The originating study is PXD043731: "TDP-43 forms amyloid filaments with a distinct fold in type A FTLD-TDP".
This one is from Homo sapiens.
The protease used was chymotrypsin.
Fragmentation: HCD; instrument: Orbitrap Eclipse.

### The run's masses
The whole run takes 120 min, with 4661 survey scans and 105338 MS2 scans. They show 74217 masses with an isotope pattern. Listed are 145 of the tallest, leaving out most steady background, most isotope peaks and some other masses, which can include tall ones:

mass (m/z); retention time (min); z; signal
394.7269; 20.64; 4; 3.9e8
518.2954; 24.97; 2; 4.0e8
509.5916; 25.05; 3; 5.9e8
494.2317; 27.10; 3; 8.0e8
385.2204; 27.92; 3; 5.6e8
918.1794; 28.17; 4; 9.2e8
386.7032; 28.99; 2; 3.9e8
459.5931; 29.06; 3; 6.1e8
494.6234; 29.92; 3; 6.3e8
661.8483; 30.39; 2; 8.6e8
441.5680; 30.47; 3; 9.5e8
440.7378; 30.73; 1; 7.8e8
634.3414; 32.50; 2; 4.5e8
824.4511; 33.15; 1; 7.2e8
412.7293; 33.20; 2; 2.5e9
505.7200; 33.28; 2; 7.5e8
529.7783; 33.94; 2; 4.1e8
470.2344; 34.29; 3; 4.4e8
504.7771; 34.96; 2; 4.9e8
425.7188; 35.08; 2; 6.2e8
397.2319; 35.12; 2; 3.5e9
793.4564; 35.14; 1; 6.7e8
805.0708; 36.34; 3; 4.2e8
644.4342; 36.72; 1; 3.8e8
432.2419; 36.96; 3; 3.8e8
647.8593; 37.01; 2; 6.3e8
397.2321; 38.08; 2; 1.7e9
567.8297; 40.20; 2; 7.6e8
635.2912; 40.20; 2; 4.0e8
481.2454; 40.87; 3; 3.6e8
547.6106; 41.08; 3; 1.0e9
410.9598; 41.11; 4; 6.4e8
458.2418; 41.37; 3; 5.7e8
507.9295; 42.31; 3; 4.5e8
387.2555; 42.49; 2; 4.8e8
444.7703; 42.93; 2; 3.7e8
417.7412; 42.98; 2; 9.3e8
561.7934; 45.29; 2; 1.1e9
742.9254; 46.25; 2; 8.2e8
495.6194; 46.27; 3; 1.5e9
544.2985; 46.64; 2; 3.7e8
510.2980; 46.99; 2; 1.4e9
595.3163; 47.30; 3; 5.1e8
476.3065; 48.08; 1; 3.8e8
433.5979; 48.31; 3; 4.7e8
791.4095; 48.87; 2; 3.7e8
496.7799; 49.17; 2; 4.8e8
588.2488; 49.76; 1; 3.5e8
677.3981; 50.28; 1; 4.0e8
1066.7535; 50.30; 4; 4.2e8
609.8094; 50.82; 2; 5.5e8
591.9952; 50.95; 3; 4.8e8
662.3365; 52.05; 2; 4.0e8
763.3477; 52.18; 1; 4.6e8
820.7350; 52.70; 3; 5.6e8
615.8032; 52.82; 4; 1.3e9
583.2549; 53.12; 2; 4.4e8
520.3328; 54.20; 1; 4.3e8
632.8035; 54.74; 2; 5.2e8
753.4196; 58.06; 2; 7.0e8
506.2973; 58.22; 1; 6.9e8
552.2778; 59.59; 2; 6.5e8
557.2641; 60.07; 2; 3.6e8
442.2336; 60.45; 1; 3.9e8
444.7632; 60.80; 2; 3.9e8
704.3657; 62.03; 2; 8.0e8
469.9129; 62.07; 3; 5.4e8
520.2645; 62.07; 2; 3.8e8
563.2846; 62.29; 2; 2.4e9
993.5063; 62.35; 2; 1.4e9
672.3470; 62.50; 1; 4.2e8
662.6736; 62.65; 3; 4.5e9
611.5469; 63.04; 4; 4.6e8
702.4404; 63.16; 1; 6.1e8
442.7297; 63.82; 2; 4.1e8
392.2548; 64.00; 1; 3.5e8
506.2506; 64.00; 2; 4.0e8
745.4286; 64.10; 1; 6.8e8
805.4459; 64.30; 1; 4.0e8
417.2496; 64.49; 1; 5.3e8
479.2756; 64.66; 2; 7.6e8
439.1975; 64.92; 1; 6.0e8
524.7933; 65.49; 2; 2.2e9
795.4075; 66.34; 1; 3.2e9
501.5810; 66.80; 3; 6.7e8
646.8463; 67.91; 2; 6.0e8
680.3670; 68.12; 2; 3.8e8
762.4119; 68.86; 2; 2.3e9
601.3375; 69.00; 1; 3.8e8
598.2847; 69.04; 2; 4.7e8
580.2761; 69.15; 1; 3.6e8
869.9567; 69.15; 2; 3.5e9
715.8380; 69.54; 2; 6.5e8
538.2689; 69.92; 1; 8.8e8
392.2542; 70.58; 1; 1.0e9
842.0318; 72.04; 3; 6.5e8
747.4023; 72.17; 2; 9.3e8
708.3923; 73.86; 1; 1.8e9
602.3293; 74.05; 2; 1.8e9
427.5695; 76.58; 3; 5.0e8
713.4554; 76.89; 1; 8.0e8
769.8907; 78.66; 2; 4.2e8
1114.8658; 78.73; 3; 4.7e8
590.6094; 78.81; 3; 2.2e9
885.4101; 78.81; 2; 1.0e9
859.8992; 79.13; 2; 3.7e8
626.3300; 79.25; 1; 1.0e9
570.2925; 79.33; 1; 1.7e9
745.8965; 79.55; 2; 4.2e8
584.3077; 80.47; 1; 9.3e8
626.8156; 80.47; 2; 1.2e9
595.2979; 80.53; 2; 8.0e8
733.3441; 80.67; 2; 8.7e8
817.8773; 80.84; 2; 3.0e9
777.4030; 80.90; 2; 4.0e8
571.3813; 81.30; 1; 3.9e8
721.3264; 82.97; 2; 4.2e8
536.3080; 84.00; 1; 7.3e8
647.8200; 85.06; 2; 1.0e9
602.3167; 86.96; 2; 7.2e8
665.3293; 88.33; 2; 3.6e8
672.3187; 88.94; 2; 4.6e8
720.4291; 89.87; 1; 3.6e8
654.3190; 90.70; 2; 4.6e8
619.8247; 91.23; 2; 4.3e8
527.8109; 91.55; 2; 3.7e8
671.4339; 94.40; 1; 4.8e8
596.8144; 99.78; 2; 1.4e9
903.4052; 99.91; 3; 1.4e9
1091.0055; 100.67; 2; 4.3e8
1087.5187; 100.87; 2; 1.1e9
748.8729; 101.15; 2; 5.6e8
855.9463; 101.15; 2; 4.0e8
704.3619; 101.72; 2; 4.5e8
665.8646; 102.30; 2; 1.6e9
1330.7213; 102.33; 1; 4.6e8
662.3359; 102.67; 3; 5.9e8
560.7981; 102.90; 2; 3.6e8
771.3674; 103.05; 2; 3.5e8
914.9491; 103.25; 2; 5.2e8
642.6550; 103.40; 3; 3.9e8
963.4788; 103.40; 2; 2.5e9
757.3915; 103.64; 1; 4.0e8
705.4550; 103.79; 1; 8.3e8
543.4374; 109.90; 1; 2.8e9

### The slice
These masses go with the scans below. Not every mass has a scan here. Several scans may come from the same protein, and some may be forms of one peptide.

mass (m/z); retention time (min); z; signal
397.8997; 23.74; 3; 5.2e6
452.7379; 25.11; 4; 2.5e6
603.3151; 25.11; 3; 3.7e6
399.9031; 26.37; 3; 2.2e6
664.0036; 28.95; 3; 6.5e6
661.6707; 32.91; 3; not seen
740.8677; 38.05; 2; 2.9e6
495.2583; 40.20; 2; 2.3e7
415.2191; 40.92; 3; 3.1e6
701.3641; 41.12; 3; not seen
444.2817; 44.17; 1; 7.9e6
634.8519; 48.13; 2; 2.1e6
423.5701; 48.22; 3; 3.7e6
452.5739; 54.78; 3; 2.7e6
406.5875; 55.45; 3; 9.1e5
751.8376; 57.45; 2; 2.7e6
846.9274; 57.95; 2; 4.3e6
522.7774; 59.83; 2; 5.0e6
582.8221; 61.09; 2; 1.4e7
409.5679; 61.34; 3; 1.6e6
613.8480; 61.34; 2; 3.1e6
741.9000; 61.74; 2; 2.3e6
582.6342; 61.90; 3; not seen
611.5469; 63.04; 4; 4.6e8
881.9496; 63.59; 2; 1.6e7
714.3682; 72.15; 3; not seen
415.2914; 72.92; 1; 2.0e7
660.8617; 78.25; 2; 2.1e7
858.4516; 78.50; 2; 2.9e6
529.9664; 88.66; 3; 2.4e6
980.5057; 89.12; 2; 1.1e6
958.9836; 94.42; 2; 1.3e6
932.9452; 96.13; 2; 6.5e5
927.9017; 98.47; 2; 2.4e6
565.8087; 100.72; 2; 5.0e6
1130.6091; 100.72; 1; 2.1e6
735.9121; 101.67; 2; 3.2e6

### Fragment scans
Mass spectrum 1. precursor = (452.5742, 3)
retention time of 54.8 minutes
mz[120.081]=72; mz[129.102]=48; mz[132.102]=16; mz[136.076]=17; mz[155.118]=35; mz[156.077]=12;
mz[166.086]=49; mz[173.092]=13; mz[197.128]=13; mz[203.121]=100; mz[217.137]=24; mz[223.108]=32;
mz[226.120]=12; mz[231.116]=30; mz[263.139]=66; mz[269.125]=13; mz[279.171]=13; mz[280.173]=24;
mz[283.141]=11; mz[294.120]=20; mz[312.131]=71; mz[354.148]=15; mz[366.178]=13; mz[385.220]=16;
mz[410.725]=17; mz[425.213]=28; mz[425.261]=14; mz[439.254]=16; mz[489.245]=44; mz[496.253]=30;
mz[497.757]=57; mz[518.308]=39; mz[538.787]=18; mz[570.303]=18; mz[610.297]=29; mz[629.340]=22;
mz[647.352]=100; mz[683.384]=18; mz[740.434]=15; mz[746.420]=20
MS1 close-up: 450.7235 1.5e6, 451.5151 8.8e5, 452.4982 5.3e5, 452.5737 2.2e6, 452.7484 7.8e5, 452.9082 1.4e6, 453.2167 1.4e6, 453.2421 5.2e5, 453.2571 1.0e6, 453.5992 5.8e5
Matches:
1. SSHIANVERVPF	99%
From: Gelsolin (GSN, P06396)
Interpreted peaks: 120.081 [imm. F]; 166.086 [y1]; 197.128 [int(VP)]; 263.139 [y2]; 294.120 [b3-H2O]; 312.131 [b3]; 385.220 [int(VER)]; 425.213 [b4]; 489.245 [b9-NH3++]; 496.253 [b5]; 497.757 [b9++]; 518.308 [y4]; 610.297 [b6]; 629.340 [y5-H2O]; 647.352 [y5]; 746.420 [y6]

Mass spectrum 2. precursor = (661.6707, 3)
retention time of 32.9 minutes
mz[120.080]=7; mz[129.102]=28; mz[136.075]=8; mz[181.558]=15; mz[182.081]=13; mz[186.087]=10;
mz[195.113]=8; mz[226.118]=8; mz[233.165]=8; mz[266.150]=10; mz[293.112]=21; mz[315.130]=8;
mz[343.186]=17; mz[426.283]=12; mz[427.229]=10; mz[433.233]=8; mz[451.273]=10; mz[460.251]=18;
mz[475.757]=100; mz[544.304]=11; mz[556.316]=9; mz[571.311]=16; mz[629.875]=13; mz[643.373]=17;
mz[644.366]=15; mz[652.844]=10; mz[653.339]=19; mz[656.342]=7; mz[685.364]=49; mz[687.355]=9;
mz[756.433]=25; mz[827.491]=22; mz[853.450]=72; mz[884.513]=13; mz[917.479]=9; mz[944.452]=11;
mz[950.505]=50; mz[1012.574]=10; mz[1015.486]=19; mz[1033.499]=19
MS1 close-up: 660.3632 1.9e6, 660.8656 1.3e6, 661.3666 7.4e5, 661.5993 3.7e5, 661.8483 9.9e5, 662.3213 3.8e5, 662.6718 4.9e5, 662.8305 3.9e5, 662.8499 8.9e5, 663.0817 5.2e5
Matches:
1. KALQDMSSTAPPAPQPSTR	90%
From: Phosphatidylinositol 3,4,5-trisphosphate 5-phosphatase 2 (INPPL1, O15357)
Interpreted peaks: 195.113 [int(PP)]; 226.118 [int(PQ)]; 266.150 [int(APP)]; 343.186 [y6++]; 427.229 [y8++]; 460.251 [y4]; 475.757 [y9++]; 685.364 [y6]; 687.355 [b6]; 853.450 [y8]; 944.452 [b9-H2O]; 950.505 [y9]; 1015.486 [b10-H2O]; 1033.499 [b10]

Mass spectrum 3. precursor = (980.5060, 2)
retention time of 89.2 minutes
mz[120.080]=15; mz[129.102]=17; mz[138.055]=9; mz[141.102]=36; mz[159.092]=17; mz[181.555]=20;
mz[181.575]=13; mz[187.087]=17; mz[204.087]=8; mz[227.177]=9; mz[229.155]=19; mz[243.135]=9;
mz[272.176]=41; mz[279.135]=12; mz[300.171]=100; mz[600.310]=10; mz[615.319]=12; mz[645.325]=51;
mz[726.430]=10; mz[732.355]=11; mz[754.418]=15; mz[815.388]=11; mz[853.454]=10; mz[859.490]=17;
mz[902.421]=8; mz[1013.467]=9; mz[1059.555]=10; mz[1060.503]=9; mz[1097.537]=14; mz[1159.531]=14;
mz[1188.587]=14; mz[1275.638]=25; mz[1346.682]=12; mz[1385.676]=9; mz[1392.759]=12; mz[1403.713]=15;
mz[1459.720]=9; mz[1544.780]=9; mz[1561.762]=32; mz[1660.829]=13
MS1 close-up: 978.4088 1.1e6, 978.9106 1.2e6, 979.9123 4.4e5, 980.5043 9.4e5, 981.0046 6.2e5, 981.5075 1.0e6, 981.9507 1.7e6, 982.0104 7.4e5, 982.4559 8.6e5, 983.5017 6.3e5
Matches:
1. LWVGTGASEAEKTGAQELL	99%
From: Gelsolin (GSN, P06396)
Interpreted peaks: 159.092 [imm. W]; 227.177 [y2-H2O]; 243.135 [int(EL)]; 272.176 [a2]; 300.171 [b2]; 615.319 [b12++]; 859.490 [y8]; 1059.555 [y10]; 1188.587 [y11]; 1275.638 [y12]; 1346.682 [y13]; 1385.676 [y14-H2O]; 1403.713 [y14]; 1561.762 [y16]; 1660.829 [y17]

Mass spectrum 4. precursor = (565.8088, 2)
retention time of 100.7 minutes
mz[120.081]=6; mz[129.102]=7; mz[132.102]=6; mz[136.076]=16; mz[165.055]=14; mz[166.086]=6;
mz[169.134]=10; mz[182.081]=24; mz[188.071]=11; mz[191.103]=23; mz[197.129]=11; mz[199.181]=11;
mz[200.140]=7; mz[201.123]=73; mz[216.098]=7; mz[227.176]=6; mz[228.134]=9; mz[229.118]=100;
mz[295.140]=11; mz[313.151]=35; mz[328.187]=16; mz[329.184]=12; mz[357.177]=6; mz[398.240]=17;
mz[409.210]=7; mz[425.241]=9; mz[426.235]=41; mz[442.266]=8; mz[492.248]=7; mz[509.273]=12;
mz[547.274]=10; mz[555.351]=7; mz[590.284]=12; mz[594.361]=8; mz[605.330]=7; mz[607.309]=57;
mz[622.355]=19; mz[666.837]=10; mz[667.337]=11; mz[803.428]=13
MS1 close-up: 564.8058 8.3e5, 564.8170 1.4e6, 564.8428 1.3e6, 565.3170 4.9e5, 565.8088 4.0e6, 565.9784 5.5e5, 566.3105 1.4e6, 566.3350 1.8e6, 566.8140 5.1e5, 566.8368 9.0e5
Matches:
1. DLVPVPTNLY	99%
From: Gelsolin (GSN, P06396)
Interpreted peaks: 136.076 [imm. Y]; 169.134 [int(VP-CO)]; 182.081 [y1]; 197.129 [int(VP)]; 200.140 [int(NL-CO)]; 201.123 [a2]; 216.098 [int(TN)]; 228.134 [int(NL)]; 229.118 [b2]; 295.140 [int(PTN-H2O)]; 313.151 [int(PTN)]; 328.187 [b3]; 329.184 [int(TNL)]; 409.210 [y3]; 425.241 [b4]; 426.235 [int(PTNL)]; 492.248 [y4-H2O]; 509.273 [int(PVPTN)]; 590.284 [y5-NH3]; 607.309 [y5]; 622.355 [int(PVPTNL)]; 803.428 [y7]

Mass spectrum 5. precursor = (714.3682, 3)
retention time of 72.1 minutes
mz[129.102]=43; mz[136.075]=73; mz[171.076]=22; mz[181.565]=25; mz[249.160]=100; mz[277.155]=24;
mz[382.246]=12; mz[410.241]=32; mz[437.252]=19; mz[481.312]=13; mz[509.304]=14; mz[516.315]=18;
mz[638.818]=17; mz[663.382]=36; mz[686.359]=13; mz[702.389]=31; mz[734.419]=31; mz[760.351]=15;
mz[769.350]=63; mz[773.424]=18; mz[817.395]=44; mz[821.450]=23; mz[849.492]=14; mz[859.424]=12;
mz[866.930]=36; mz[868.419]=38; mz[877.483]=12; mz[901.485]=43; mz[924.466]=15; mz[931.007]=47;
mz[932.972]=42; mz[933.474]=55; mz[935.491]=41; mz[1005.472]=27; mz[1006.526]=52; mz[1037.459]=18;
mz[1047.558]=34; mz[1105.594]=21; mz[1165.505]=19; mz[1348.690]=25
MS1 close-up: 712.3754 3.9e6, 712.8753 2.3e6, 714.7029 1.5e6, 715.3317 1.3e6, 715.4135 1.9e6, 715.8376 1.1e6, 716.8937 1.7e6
Matches:
1. YITGETKDQVANSAFVERL	99%
From: Heat shock protein HSP 90-alpha (HSP90AA1, P07900)
Interpreted peaks: 136.075 [imm. Y]; 249.160 [a2]; 277.155 [b2]; 516.315 [y4]; 663.382 [y5]; 734.419 [y6]; 821.450 [y7]; 924.466 [y17-NH3++]; 932.972 [y17++]; 933.474 [y17++ isotope]; 935.491 [y8]; 1006.526 [y9]; 1105.594 [y10]; 1348.690 [y12]

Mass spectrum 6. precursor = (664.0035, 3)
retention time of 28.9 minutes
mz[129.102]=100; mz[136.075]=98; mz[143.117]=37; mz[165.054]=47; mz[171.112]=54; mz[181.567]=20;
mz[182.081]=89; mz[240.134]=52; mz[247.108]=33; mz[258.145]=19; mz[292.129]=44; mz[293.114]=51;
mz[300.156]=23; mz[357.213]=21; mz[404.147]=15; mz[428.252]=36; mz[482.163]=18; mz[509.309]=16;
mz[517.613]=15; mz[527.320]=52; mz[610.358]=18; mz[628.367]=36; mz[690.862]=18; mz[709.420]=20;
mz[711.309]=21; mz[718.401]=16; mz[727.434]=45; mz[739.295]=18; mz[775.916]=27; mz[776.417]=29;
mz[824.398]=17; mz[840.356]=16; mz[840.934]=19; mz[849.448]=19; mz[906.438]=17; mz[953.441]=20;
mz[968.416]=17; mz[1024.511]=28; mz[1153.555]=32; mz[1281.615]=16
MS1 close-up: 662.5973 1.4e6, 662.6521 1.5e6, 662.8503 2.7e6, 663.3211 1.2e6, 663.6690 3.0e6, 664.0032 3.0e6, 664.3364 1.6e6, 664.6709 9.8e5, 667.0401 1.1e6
Matches:
1. VAEKVTVITKHNDDEQY isolated at M+1	99%
From: Heat shock protein HSP 90-alpha (HSP90AA1, P07900) (or a close relative)
Interpreted peaks: 136.075 [imm. Y]; 143.117 [a2]; 171.112 [b2]; 182.081 [y1]; 240.134 [int(EK-H2O)]; 258.145 [int(EK)]; 292.129 [y2-H2O]; 293.114 [y2-NH3]; 300.156 [b3]; 357.213 [int(EKV)]; 428.252 [b4]; 482.163 [int(HNDD)]; 509.309 [b5-H2O]; 527.320 [b5]; 610.358 [b6-H2O]; 628.367 [b6]; 709.420 [b7-H2O]; 718.401 [b13++]; 727.434 [b7]; 775.916 [b14++]; 776.417 [b14++ isotope]

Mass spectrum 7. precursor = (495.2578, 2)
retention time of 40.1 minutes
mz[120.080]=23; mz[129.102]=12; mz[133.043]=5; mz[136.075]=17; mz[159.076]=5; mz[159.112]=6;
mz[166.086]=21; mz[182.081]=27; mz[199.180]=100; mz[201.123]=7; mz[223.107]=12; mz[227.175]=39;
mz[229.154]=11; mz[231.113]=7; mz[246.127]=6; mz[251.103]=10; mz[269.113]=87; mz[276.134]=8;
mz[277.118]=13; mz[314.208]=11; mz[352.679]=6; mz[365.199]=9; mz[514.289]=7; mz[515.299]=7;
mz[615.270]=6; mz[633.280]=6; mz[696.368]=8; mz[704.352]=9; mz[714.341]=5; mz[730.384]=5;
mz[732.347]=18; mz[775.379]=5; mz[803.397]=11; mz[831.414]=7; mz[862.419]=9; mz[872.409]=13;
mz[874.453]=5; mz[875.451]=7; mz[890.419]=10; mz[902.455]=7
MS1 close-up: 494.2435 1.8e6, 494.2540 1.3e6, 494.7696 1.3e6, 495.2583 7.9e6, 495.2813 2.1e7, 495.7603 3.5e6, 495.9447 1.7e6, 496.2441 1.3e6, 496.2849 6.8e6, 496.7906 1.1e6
Matches:
1. KKFYEQF	90%
From: Heat shock protein HSP 90-alpha (HSP90AA1, P07900)
Interpreted peaks: 120.080 [imm. F]; 136.075 [imm. Y]; 166.086 [y1]; 276.134 [y2-H2O]; 277.118 [y2-NH3]; 696.368 [b5]

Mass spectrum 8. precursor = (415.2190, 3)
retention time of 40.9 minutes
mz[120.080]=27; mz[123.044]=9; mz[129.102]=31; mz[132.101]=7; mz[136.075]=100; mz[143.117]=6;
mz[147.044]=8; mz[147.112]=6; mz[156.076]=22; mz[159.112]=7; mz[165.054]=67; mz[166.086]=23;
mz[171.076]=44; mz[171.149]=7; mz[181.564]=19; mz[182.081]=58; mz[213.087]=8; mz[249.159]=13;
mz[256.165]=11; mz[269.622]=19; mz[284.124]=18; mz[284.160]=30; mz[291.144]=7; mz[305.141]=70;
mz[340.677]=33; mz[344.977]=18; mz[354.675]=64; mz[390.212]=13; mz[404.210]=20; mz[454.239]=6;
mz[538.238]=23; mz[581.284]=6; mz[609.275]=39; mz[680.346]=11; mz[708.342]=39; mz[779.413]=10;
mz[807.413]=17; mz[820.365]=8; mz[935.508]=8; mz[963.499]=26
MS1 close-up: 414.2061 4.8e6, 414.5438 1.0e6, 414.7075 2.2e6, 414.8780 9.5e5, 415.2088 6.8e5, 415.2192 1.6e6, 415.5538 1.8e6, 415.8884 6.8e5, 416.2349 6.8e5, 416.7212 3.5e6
Matches:
1. ERDHAVVVGVY	99%
From: RNA 2'-O-methyltransferase FBLL1 (FBLL1, A6NHQ2) (or a close relative)
Interpreted peaks: 136.075 [imm. Y]; 182.081 [y1]; 256.165 [int(VVG)]; 269.622 [b4++]; 305.141 [b5++]; 354.675 [b6++]; 404.210 [b7++]; 538.238 [b4]; 609.275 [b5]; 680.346 [a6]; 708.342 [b6]; 779.413 [a7]; 807.413 [b7]; 935.508 [a9]; 963.499 [b9]

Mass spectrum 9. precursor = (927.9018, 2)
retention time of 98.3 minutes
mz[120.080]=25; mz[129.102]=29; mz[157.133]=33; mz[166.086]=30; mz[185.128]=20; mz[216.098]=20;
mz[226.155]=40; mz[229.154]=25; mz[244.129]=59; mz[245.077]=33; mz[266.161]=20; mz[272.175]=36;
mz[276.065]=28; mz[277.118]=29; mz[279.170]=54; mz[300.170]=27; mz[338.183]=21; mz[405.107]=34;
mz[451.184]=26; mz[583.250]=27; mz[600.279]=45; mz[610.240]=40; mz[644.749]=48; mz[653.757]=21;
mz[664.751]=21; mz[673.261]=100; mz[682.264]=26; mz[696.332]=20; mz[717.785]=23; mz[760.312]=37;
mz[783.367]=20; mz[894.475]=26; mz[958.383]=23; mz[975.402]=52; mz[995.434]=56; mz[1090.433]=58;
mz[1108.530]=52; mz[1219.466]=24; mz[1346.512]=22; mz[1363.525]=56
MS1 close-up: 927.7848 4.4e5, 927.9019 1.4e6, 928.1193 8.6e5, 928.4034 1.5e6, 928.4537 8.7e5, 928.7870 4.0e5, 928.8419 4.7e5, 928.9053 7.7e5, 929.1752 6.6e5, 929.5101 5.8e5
Matches:
1. WLGNEC(cam)SQDESGAAAIF	99%
From: Gelsolin (GSN, P06396)
Interpreted peaks: 120.080 [imm. F]; 166.086 [y1]; 216.098 [int(SGA)]; 272.175 [a2]; 279.170 [y2]; 300.170 [b2]; 583.250 [b5-NH3]; 600.279 [b5]; 760.312 [b6]; 958.383 [b8-NH3]; 975.402 [b8]; 1090.433 [b9]; 1219.466 [b10]; 1346.512 [b12-NH3]; 1363.525 [b12]

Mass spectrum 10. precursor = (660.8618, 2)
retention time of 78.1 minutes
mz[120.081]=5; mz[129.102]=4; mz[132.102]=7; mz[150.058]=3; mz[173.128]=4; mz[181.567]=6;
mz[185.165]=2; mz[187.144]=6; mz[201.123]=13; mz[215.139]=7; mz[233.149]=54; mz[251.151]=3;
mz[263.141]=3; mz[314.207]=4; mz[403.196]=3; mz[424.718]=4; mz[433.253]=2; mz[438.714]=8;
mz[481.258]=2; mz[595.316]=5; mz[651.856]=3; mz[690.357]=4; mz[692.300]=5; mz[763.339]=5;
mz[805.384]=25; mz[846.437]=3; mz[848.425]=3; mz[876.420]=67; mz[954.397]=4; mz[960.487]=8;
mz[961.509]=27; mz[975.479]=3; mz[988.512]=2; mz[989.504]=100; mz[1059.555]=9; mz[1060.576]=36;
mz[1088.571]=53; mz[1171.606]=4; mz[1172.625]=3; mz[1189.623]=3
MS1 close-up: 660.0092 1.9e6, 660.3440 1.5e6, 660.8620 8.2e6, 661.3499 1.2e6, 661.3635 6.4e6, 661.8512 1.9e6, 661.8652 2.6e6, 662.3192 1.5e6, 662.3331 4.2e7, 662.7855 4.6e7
Matches:
1. IYRGAEDALVTL	99%
From: RNA 2'-O-methyltransferase FBLL1 (FBLL1, A6NHQ2)
Interpreted peaks: 132.102 [y1]; 173.128 [int(VT-CO)]; 201.123 [int(VT)]; 215.139 [y2-H2O]; 233.149 [y2]; 314.207 [y3-H2O]; 403.196 [b7++]; 433.253 [b3]; 438.714 [b8++]; 595.316 [b11++]; 651.856 [p-H2O++]; 690.357 [b6]; 805.384 [b7]; 848.425 [a8]; 876.420 [b8]; 961.509 [a9]; 989.504 [b9]; 1060.576 [a10]; 1088.571 [b10]; 1171.606 [b11-H2O]; 1189.623 [b11]

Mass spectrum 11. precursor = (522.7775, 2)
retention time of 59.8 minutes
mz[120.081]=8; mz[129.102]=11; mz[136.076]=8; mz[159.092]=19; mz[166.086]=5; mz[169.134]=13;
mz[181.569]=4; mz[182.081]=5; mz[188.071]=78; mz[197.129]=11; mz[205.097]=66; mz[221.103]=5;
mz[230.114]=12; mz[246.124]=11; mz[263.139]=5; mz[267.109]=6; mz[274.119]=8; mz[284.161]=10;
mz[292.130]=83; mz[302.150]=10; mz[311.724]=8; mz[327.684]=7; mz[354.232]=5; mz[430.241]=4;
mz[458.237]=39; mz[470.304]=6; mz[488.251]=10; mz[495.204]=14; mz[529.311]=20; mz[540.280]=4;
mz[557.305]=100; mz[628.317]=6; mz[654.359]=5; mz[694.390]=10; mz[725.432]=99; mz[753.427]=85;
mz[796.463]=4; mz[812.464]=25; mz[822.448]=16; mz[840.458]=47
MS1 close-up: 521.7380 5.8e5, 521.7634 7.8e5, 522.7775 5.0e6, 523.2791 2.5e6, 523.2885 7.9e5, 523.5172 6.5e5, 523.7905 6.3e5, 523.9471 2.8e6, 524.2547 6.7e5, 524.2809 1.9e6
Matches:
1. RATEVPVSW	99%
From: Gelsolin (GSN, P06396)
Interpreted peaks: 159.092 [imm. W]; 169.134 [int(VP-CO)]; 197.129 [int(VP)]; 205.097 [y1]; 274.119 [y2-H2O]; 284.161 [int(PVS)]; 292.130 [y2]; 327.684 [b6++]; 430.241 [a4]; 458.237 [b4]; 488.251 [y4]; 529.311 [a5]; 540.280 [b5-NH3]; 557.305 [b5]; 654.359 [b6]; 725.432 [a7]; 753.427 [b7]; 812.464 [a8]; 822.448 [b8-H2O]; 840.458 [b8]

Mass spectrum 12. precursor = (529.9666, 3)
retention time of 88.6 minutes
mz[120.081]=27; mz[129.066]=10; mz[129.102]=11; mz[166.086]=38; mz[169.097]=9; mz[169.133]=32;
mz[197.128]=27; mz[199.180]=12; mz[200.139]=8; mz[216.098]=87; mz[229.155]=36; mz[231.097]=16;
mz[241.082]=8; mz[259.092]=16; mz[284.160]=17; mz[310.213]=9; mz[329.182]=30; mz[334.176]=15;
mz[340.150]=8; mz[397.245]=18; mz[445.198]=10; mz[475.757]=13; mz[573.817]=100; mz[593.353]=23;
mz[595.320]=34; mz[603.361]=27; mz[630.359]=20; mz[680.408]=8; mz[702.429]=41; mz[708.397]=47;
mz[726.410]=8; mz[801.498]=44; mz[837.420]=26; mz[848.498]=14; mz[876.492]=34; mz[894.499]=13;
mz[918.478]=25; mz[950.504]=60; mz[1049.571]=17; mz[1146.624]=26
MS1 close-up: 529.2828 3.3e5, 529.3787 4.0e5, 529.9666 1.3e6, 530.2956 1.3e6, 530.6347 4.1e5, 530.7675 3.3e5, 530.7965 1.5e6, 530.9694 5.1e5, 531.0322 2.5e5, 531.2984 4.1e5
Matches:
1. TNIIPVLEDARHPL	99%
From: RNA 2'-O-methyltransferase FBLL1 (FBLL1, A6NHQ2)
Interpreted peaks: 169.133 [int(PV-CO)]; 197.128 [int(PV)]; 216.098 [b2]; 229.155 [y2]; 310.213 [int(IPV)]; 329.182 [b3]; 475.757 [y8++]; 573.817 [y10++]; 593.353 [y5]; 630.359 [y11++]; 837.420 [y7]; 950.504 [y8]; 1049.571 [y9]; 1146.624 [y10]

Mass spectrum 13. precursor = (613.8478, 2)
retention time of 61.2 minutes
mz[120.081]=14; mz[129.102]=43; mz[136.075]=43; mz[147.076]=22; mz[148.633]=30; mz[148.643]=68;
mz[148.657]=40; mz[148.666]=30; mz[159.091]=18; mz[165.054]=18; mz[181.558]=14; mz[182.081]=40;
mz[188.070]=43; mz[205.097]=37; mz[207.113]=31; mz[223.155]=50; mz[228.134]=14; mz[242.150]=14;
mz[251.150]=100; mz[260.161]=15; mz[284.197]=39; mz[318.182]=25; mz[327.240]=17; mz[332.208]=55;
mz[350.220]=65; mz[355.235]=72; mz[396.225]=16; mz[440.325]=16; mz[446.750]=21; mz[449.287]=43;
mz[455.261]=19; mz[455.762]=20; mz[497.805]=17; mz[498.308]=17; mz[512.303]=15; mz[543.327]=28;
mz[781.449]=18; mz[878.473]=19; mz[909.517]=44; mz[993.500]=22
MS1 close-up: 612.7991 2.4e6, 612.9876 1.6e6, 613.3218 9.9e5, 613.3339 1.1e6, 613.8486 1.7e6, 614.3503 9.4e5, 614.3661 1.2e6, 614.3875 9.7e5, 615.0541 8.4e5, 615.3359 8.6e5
Matches:
1. KAGKEPGLQIW	90%
From: Gelsolin (GSN, P06396)
Interpreted peaks: 159.091 [imm. W]; 205.097 [y1]; 318.182 [y2]; 446.750 [b9-NH3++]; 455.261 [b9++]; 455.762 [b9++ isotope]; 781.449 [b8]; 909.517 [b9]

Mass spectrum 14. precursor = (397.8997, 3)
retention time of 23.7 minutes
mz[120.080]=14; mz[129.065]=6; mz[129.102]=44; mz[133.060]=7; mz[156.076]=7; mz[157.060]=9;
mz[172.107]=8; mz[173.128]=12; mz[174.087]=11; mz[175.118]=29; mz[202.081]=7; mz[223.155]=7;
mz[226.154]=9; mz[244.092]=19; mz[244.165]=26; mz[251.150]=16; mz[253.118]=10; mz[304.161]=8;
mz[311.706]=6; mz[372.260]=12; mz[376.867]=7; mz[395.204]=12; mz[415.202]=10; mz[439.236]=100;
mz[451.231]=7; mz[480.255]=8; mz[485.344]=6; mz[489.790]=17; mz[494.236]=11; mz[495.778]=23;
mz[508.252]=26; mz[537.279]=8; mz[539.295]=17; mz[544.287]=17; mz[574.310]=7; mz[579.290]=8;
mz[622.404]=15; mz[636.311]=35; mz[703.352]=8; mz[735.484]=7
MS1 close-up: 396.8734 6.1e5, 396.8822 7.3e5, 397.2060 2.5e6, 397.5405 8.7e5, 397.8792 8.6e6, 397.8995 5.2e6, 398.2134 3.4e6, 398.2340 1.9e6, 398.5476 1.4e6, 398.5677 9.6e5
Matches:
1. GGVDQIHIKPK	90%
From: RNA 2'-O-methyltransferase FBLL1 (FBLL1, A6NHQ2)
Interpreted peaks: 129.102 [y1-H2O]; 226.154 [y2-H2O]; 244.165 [y2]; 311.706 [y5++]; 372.260 [y3]; 485.344 [y4]; 489.790 [y8++]; 622.404 [y5]; 735.484 [y6]

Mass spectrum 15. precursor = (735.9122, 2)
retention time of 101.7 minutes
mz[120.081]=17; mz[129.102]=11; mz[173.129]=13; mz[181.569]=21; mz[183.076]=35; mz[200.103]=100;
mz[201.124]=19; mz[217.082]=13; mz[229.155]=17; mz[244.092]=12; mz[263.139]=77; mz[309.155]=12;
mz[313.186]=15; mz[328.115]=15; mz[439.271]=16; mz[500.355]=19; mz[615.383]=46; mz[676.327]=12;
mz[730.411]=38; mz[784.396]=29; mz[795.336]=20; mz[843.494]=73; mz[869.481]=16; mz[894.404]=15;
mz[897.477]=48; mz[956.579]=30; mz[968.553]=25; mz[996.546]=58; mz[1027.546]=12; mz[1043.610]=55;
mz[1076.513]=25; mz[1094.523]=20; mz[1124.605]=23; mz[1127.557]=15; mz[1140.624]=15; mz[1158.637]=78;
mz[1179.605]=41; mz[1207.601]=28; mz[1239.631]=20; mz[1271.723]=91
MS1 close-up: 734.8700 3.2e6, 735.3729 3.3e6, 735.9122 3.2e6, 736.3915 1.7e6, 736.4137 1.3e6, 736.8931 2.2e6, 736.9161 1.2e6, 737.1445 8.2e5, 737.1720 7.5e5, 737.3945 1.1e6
Matches:
1. AQLDSIIDDRVIL	99%
From: Lambda-crystallin homolog (CRYL1, Q9Y2S2)
Interpreted peaks: 173.129 [int(SI-CO)]; 183.076 [b2-NH3]; 200.103 [b2]; 201.124 [int(SI)]; 313.186 [b3]; 500.355 [y4]; 615.383 [y5]; 730.411 [y6]; 843.494 [y7]; 956.579 [y8]; 1043.610 [y9]; 1140.624 [y10-H2O]; 1158.637 [y10]; 1271.723 [y11]
Looks chimeric with: DVREVANLVQDTL [z=2] - 784.396 [b7]; 897.477 [b8]; 996.546 [b9]; 1124.605 [b10]; 1239.631 [b11]

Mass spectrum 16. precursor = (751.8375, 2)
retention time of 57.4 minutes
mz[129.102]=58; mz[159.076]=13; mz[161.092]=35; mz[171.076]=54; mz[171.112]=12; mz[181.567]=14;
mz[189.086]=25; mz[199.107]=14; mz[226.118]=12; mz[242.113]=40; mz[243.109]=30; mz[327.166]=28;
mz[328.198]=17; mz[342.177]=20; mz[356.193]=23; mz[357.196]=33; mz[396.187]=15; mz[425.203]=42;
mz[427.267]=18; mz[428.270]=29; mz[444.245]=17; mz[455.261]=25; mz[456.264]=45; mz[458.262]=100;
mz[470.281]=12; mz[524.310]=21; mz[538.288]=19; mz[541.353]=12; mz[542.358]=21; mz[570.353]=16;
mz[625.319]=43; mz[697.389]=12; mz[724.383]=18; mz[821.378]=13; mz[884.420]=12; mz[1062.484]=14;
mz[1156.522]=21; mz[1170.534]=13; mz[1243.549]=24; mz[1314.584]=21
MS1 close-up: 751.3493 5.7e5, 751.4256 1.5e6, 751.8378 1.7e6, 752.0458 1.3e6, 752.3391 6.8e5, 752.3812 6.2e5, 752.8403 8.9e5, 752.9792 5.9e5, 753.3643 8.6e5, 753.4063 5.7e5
Matches:
1. TSASGDEMVSLKDY	99%
From: Heat shock protein HSP 90-alpha (HSP90AA1, P07900)
Interpreted peaks: 161.092 [a2]; 171.076 [b2-H2O]; 189.086 [b2]; 242.113 [b3-H2O]; 425.203 [y3]; 444.245 [int(SLKD)]; 538.288 [y4]; 625.319 [y5]; 724.383 [y6]; 1156.522 [y10]; 1243.549 [y11]; 1314.584 [y12]

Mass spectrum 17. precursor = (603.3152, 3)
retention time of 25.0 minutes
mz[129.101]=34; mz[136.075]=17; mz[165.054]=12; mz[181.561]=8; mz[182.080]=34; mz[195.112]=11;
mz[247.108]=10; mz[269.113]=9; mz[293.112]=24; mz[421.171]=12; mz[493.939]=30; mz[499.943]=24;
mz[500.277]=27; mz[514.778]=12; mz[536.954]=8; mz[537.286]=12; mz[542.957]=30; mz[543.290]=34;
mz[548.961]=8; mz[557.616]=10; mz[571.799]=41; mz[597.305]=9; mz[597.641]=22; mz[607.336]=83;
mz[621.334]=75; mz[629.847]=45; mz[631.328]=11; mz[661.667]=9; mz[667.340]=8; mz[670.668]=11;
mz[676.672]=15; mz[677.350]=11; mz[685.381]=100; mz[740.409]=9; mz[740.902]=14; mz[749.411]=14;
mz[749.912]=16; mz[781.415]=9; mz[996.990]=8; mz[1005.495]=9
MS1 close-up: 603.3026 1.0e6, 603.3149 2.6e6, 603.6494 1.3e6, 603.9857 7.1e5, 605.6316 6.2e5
Matches:
1. GERRVTVTEGGVKQEY	90%
From: RNA 2'-O-methyltransferase FBLL1 (FBLL1, A6NHQ2)
Interpreted peaks: 136.075 [imm. Y]; 182.080 [y1]; 293.112 [y2-H2O]; 421.171 [y3-H2O]; 514.778 [b9++]; 543.290 [b10++]; 571.799 [b11++]; 597.641 [p-NH3+++]; 621.334 [b12++]; 685.381 [b13++]; 740.409 [b14-H2O++]; 740.902 [b14-NH3++]; 749.411 [b14++]; 749.912 [b14++ isotope]

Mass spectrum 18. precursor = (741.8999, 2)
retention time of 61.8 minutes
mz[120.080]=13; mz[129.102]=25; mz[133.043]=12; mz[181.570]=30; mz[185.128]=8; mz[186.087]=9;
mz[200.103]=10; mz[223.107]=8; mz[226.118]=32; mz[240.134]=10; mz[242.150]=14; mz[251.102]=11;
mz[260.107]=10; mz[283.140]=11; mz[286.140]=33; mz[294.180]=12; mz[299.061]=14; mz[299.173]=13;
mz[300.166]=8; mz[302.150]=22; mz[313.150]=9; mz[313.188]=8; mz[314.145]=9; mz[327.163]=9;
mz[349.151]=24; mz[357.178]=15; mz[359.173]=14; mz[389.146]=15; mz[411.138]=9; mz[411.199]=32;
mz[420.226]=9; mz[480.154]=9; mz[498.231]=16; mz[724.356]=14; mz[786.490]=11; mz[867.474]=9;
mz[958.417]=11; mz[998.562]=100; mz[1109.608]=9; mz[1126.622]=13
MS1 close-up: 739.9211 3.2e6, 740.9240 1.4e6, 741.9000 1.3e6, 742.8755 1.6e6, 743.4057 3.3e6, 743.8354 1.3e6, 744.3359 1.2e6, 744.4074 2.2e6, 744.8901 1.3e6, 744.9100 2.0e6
Matches:
1. ADVAQPDQSRIVAL	90%
From: RNA 2'-O-methyltransferase FBLL1 (FBLL1, A6NHQ2)
Interpreted peaks: 185.128 [y2-H2O]; 286.140 [b3]; 299.173 [int(VAQ)]; 357.178 [b4]; 786.490 [y7]; 998.562 [y9]; 1126.622 [y10]

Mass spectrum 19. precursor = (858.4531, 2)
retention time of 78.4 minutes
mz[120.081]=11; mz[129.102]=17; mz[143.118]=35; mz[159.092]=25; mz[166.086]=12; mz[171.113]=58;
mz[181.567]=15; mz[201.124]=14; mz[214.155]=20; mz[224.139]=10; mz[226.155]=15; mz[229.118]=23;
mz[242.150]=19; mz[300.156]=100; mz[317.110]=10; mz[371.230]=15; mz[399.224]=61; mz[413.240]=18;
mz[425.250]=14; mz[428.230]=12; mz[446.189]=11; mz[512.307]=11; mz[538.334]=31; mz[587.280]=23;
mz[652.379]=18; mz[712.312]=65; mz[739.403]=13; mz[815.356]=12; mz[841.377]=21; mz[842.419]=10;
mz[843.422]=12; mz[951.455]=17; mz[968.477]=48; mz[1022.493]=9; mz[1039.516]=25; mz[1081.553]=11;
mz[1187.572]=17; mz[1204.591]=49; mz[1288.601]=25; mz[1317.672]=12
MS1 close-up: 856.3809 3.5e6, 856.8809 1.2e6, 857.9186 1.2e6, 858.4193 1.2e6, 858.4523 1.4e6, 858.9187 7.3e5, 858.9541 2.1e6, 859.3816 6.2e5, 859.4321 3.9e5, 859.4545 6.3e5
Matches:
1. AVEVLPKAGALNSNDAF	90%
From: Gelsolin (GSN, P06396)
Interpreted peaks: 120.081 [imm. F]; 143.118 [a2]; 166.086 [y1]; 171.113 [b2]; 242.150 [int(GAL)]; 300.156 [b3]; 317.110 [int(SND)]; 371.230 [a4]; 399.224 [b4]; 425.250 [int(PKAGA)]; 512.307 [b5]; 538.334 [int(PKAGAL)]; 1187.572 [y12-NH3]; 1204.591 [y12]; 1317.672 [y13]

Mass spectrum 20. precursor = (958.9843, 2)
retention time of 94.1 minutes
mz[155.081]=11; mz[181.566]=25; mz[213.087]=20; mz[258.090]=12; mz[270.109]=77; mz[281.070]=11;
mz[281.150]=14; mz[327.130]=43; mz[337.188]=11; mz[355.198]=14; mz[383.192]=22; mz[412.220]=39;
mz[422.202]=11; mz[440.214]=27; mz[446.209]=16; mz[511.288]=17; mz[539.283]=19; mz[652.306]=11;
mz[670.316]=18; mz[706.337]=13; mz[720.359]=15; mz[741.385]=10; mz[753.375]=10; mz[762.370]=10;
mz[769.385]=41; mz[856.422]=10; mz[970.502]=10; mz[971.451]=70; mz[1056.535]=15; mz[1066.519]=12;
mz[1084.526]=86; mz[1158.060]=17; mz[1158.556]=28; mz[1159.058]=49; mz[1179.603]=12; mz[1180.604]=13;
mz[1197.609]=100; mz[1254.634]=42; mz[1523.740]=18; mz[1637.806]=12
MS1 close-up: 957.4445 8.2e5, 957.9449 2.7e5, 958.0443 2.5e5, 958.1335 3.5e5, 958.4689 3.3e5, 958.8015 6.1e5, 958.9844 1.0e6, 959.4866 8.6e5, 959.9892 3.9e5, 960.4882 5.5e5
Matches:
1. SGTTVSHVSDIIGPDGLVY	99%
From: RNA 2'-O-methyltransferase FBLL1 (FBLL1, A6NHQ2)
Interpreted peaks: 155.081 [int(GP)]; 213.087 [int(PD)]; 270.109 [int(GPD)]; 281.150 [y2]; 327.130 [int(GPDG)]; 383.192 [int(IGPD)]; 652.306 [b7-H2O]; 670.316 [b7]; 720.359 [y7]; 741.385 [a8]; 753.375 [b16-H2O++]; 762.370 [b16++]; 769.385 [b8]; 856.422 [b9]; 971.451 [b10]; 1056.535 [a11]; 1066.519 [b11-H2O]; 1084.526 [b11]; 1179.603 [b12-H2O]; 1180.604 [b12-H2O isotope]; 1197.609 [b12]; 1254.634 [b13]; 1523.740 [b16]

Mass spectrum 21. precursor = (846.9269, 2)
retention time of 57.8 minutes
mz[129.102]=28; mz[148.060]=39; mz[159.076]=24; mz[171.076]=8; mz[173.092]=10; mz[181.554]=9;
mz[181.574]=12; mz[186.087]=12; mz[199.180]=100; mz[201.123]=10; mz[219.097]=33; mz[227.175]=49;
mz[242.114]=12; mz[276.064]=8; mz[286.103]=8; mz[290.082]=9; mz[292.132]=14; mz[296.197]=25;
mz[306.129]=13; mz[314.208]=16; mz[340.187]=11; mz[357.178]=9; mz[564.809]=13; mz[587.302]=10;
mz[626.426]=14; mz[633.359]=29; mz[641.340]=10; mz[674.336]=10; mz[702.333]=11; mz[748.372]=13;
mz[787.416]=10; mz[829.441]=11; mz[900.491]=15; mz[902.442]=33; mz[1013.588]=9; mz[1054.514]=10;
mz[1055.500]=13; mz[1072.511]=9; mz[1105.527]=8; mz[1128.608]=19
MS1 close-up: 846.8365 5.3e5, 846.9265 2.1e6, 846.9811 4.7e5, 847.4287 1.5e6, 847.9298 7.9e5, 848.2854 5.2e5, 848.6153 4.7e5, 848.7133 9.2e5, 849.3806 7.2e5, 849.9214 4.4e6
Matches:
1. LISIKANC(cam)IDSTASAE	99%
From: RNA 2'-O-methyltransferase FBLL1 (FBLL1, A6NHQ2)
Interpreted peaks: 148.060 [y1]; 159.076 [int(AS)]; 173.092 [int(TA)]; 186.087 [int(AN)]; 199.180 [a2]; 201.123 [int(IS)]; 219.097 [y2]; 227.175 [b2]; 296.197 [b3-H2O]; 306.129 [y3]; 314.208 [b3]; 564.809 [b10++]; 626.426 [b6]; 900.491 [b8]; 1013.588 [b9]; 1128.608 [b10]

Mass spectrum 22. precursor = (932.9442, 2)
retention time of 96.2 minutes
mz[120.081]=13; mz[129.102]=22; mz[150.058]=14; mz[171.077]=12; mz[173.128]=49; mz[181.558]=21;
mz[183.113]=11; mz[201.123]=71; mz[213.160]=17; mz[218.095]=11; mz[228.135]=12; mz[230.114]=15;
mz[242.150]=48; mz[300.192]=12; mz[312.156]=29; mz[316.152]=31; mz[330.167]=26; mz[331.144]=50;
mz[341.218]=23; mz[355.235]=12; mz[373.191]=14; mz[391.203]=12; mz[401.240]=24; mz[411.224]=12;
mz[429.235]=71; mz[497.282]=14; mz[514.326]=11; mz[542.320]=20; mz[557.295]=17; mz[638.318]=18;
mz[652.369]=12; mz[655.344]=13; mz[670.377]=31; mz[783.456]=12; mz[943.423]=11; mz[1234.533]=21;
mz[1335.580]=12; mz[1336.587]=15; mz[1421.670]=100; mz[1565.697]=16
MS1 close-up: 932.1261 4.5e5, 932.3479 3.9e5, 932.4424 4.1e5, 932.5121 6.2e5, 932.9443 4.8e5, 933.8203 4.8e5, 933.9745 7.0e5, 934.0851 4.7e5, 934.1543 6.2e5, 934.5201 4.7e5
Matches:
1. TVVTQTSGFAEMDHDLL isolated at M+1	90%
From: RCC1 and BTB domain-containing protein 2 (RCBTB2, O95199)
Interpreted peaks: 120.081 [imm. F]; 173.128 [a2]; 183.113 [b2-H2O]; 201.123 [b2]; 300.192 [b3]; 401.240 [b4]; 497.282 [y4]; 943.423 [y8]; 1234.533 [y11]; 1335.580 [y12]; 1336.587 [y12 isotope]

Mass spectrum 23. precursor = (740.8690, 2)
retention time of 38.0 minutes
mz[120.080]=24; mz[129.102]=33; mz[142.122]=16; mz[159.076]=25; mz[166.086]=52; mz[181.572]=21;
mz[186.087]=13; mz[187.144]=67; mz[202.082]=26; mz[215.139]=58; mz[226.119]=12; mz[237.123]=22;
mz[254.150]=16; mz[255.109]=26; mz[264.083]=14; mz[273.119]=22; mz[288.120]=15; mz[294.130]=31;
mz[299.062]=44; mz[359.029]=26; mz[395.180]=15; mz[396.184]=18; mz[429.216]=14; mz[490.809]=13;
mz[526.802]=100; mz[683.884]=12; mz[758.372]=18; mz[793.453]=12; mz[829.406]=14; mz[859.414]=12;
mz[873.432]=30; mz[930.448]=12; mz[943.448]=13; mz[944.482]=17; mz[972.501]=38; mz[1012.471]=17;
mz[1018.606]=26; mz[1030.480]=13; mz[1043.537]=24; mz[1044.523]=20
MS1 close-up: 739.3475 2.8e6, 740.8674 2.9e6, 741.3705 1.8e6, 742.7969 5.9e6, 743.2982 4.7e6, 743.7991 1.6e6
Matches:
1. ITGESKEQVANSAF	45%
2. ITGETKDQVANSAF	45%
Different peptides fit this precursor.
From: Heat shock protein HSP 90-beta (HSP90AB1, P08238) (or a close relative), if the peptide is right
Interpreted peaks, assuming the first: 120.080 [imm. F]; 166.086 [y1]; 187.144 [a2]; 215.139 [b2]; 237.123 [y2]; 254.150 [b3-H2O]; 255.109 [int(ANS-H2O)]; 273.119 [int(ANS)]; 288.120 [int(TGE)]; 873.432 [b8]; 972.501 [b9]; 1043.537 [b10]

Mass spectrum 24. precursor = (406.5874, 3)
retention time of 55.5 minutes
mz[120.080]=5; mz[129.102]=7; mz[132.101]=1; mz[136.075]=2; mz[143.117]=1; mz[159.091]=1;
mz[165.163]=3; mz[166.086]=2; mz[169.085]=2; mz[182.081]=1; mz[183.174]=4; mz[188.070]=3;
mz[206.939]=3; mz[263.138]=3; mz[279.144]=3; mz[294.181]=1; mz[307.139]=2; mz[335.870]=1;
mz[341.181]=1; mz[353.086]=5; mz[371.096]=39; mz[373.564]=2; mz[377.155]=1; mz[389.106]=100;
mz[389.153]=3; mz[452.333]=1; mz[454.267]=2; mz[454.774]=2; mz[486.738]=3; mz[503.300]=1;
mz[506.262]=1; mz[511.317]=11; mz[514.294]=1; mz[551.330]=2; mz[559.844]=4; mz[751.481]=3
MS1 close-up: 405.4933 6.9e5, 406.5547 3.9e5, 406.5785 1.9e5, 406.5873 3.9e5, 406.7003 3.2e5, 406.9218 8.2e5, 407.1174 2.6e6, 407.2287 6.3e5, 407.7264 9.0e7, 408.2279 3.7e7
Matches:
1. VPGGRPPVLRGL	90%
From: Protein phosphatase 1 regulatory subunit 3F (PPP1R3F, Q6ZSY5)
Interpreted peaks: 132.101 [y1]; 373.564 [y11+++]; 511.317 [y10++]; 551.330 [y11-NH3++]; 559.844 [y11++]; 751.481 [y7]

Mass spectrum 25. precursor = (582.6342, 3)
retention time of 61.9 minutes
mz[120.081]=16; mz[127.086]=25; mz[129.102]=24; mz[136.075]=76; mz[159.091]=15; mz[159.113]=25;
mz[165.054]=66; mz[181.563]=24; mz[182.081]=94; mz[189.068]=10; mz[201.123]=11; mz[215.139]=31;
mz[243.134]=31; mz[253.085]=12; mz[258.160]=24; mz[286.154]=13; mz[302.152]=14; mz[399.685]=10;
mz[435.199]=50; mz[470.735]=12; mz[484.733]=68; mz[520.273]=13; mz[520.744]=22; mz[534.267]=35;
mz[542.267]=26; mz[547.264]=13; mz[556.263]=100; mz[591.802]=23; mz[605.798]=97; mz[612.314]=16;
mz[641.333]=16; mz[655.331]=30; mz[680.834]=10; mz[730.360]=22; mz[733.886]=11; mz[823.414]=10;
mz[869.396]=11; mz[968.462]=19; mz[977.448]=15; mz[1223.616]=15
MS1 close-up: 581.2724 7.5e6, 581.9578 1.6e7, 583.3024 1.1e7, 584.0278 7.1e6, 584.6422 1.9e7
Relative to scan 8, this peptide measures about 502.25 Da heavier. The peaks in common include that scan's y1. Moved by the same mass, divided by the ion's charge: scan 8's b4++ to 520.744 (b8++ here), b5++ to 556.263 (b9++ here), b6++ to 605.798 (b10++ here), b7++ to 655.331 (b11++ here).
Matches:
1. LEPYERDHAVVVGVY	90%
From: RNA 2'-O-methyltransferase FBLL1 (FBLL1, A6NHQ2) (or a close relative)
Interpreted peaks: 136.075 [imm. Y]; 182.081 [y1]; 215.139 [a2]; 243.134 [b2]; 520.744 [b8++]; 556.263 [b9++]; 605.798 [b10++]; 655.331 [b11++]

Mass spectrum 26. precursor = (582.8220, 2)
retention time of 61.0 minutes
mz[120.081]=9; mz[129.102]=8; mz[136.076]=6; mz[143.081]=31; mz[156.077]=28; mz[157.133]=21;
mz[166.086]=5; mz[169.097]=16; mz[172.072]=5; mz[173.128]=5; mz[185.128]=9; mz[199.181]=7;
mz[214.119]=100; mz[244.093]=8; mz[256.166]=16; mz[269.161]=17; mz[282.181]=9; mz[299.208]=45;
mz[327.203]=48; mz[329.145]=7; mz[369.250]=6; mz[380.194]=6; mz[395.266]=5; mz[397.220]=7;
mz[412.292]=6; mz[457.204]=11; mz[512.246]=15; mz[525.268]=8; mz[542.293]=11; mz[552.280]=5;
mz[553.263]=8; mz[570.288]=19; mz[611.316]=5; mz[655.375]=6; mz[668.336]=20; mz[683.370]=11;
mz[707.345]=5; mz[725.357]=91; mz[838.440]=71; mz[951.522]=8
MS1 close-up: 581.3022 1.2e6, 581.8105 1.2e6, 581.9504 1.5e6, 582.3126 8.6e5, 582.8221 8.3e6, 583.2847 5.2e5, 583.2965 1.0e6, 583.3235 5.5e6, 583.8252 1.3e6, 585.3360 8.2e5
Matches:
1. AAAILGGVDQIH	99%
From: RNA 2'-O-methyltransferase FBLL1 (FBLL1, A6NHQ2) (or a close relative)
Interpreted peaks: 143.081 [b2]; 156.077 [y1]; 157.133 [int(AI-CO)]; 185.128 [int(AI)]; 214.119 [b3]; 244.093 [int(DQ)]; 256.166 [int(AAI)]; 269.161 [y2]; 299.208 [a4]; 327.203 [b4]; 329.145 [int(GGVD)]; 369.250 [int(AAIL)]; 380.194 [y3-NH3]; 397.220 [y3]; 512.246 [y4]; 611.316 [y5]; 668.336 [y6]; 707.345 [y7-H2O]; 725.357 [y7]; 838.440 [y8]; 951.522 [y9]

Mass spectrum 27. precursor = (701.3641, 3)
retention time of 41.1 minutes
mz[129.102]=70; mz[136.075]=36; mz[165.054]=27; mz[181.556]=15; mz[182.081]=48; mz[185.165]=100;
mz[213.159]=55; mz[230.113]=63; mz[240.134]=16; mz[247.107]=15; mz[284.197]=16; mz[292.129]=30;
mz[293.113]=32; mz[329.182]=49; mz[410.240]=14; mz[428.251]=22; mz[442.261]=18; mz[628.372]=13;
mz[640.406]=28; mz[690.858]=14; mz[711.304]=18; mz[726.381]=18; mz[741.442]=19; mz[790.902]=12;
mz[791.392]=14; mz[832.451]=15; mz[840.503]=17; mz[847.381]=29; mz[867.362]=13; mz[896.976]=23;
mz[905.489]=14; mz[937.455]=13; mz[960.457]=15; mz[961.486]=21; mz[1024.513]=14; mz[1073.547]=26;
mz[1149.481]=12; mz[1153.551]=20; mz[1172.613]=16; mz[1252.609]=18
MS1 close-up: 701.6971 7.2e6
Matches:
1. LVAEKVTVITKHNDDEQY	99%
From: Heat shock protein HSP 90-alpha (HSP90AA1, P07900) (or a close relative)
Interpreted peaks: 136.075 [imm. Y]; 182.081 [y1]; 185.165 [a2]; 213.159 [b2]; 284.197 [b3]; 292.129 [y2-H2O]; 293.113 [y2-NH3]; 329.182 [int(AEK)]; 428.251 [int(VAEK)]; 640.406 [b6]; 741.442 [b7]; 832.451 [b15++]; 896.976 [b16++]; 1149.481 [y9]

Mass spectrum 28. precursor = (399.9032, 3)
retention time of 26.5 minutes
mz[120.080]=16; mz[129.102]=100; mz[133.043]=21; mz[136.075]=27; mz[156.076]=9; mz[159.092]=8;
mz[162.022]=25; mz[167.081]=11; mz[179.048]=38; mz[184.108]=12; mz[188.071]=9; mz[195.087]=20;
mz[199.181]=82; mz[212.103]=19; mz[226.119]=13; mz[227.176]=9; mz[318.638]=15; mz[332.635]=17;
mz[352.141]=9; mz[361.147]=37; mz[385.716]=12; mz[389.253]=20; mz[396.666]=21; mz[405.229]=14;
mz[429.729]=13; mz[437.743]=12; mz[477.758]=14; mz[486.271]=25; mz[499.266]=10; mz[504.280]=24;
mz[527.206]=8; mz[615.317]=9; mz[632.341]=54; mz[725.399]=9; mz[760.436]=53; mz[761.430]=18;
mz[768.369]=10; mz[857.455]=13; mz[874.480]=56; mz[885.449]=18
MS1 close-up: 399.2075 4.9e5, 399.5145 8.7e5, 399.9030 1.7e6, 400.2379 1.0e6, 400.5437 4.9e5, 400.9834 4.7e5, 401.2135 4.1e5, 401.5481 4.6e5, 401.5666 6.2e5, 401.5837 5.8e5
Matches:
1. LIPNKQDRTL	99%
From: Heat shock protein HSP 90-alpha (HSP90AA1, P07900) (or a close relative)
Interpreted peaks: 184.108 [int(PN-CO)]; 199.181 [a2]; 212.103 [int(PN)]; 227.176 [b2]; 389.253 [y3]; 405.229 [b7++]; 437.743 [y7++]; 477.758 [y8-NH3++]; 486.271 [y8++]; 504.280 [y4]; 615.317 [y5-NH3]; 632.341 [y5]; 760.436 [y6]; 857.455 [y7-NH3]; 874.480 [y7]

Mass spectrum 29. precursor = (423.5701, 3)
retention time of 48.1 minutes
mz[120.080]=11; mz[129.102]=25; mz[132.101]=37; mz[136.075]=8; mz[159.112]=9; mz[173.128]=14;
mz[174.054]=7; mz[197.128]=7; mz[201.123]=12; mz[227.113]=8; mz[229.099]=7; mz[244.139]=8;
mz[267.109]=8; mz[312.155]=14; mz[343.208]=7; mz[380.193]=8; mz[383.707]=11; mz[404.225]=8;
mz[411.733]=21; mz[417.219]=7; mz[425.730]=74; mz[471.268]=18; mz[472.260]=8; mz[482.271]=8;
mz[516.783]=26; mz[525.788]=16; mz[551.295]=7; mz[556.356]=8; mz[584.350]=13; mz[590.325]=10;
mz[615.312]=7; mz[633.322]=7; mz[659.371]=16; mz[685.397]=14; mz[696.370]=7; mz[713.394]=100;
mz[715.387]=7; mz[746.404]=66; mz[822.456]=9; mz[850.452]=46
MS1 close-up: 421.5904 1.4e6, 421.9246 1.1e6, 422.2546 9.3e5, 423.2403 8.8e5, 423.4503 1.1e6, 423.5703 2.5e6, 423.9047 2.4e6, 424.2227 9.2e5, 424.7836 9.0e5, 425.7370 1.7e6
Matches:
1. SRVQIEHISSL	99%
From: 26S proteasome non-ATPase regulatory subunit 11 (PSMD11, O00231)
Interpreted peaks: 132.101 [y1]; 201.123 [y2-H2O]; 227.113 [b2-NH3]; 244.139 [b2]; 267.109 [int(EH)]; 343.208 [b3]; 380.193 [int(IEH)]; 417.219 [b7-NH3++]; 425.730 [b7++]; 471.268 [b4]; 482.271 [b8++]; 516.783 [b9-H2O++]; 525.788 [b9++]; 556.356 [a5]; 584.350 [b5]; 685.397 [a6]; 696.370 [b6-NH3]; 713.394 [b6]; 822.456 [a7]; 850.452 [b7]

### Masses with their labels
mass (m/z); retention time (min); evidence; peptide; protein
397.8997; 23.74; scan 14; GGVDQIHIKPK; FBLL1
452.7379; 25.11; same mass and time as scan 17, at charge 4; GERRVTVTEGGVKQEY; FBLL1
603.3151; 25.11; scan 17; GERRVTVTEGGVKQEY; FBLL1
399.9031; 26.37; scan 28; LIPNKQDRTL; HSP90AA1 (or a close relative)
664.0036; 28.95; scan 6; VAEKVTVITKHNDDEQY isolated at M+1; HSP90AA1 (or a close relative)
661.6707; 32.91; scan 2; KALQDMSSTAPPAPQPSTR; INPPL1
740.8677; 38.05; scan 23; ITGESKEQVANSAF (only a guess); HSP90AB1 (or a close relative), if the peptide is right
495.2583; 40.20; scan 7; KKFYEQF; HSP90AA1
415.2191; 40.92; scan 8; ERDHAVVVGVY; FBLL1 (or a close relative)
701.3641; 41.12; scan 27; LVAEKVTVITKHNDDEQY; HSP90AA1 (or a close relative)
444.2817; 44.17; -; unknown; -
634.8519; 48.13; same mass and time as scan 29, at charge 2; SRVQIEHISSL; PSMD11
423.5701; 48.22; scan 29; SRVQIEHISSL; PSMD11
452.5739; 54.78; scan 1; SSHIANVERVPF; GSN
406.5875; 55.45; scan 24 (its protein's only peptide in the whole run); VPGGRPPVLRGL; PPP1R3F (rests on one peptide)
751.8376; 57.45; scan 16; TSASGDEMVSLKDY; HSP90AA1
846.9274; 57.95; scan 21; LISIKANC(cam)IDSTASAE; FBLL1
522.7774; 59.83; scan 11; RATEVPVSW; GSN
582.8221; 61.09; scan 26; AAAILGGVDQIH; FBLL1 (or a close relative)
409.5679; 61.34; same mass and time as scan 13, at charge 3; KAGKEPGLQIW; GSN
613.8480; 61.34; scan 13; KAGKEPGLQIW; GSN
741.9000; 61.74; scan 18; ADVAQPDQSRIVAL; FBLL1
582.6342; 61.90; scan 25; LEPYERDHAVVVGVY; FBLL1 (or a close relative)
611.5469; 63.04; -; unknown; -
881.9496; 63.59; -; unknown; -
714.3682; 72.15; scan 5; YITGETKDQVANSAFVERL; HSP90AA1
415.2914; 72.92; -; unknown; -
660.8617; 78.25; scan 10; IYRGAEDALVTL; FBLL1
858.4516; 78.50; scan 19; AVEVLPKAGALNSNDAF; GSN
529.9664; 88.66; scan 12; TNIIPVLEDARHPL; FBLL1
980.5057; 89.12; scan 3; LWVGTGASEAEKTGAQELL; GSN
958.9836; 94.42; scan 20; SGTTVSHVSDIIGPDGLVY; FBLL1
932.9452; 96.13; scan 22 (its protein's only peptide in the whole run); TVVTQTSGFAEMDHDLL isolated at M+1; RCBTB2 (rests on one peptide)
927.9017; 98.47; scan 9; WLGNEC(cam)SQDESGAAAIF; GSN
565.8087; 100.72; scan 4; DLVPVPTNLY; GSN
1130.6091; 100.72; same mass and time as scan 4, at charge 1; DLVPVPTNLY; GSN
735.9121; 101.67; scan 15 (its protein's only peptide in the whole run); AQLDSIIDDRVIL; CRYL1 (rests on one peptide)

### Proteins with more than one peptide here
- Scans 1, 3, 4, 9, 11, 13 and 19: 7 peptides of Gelsolin (GSN, P06396). These scans cover residues 61-71, 77-86, 115-131, 199-207, 411-422, 578-594 and 604-622 of its 782 residues.
- Scans 5, 6, 7, 16, 27 and 28: 6 peptides of Heat shock protein HSP 90-alpha (HSP90AA1, P07900). These scans cover residues 80-89, 143-160, 435-441, 467-480 and 493-511 of its 732 residues. 3 of the peptides could also come from a close relative.
- Scans 8, 10, 12, 14, 17, 18, 20, 21, 25 and 26: 10 peptides of RNA 2'-O-methyltransferase FBLL1 (FBLL1, A6NHQ2). These scans cover residues 110-121, 131-146, 157-172, 182-200, 220-233, 247-260, 273-288 and 311-325 of its 334 residues. 3 of the peptides could also come from a close relative.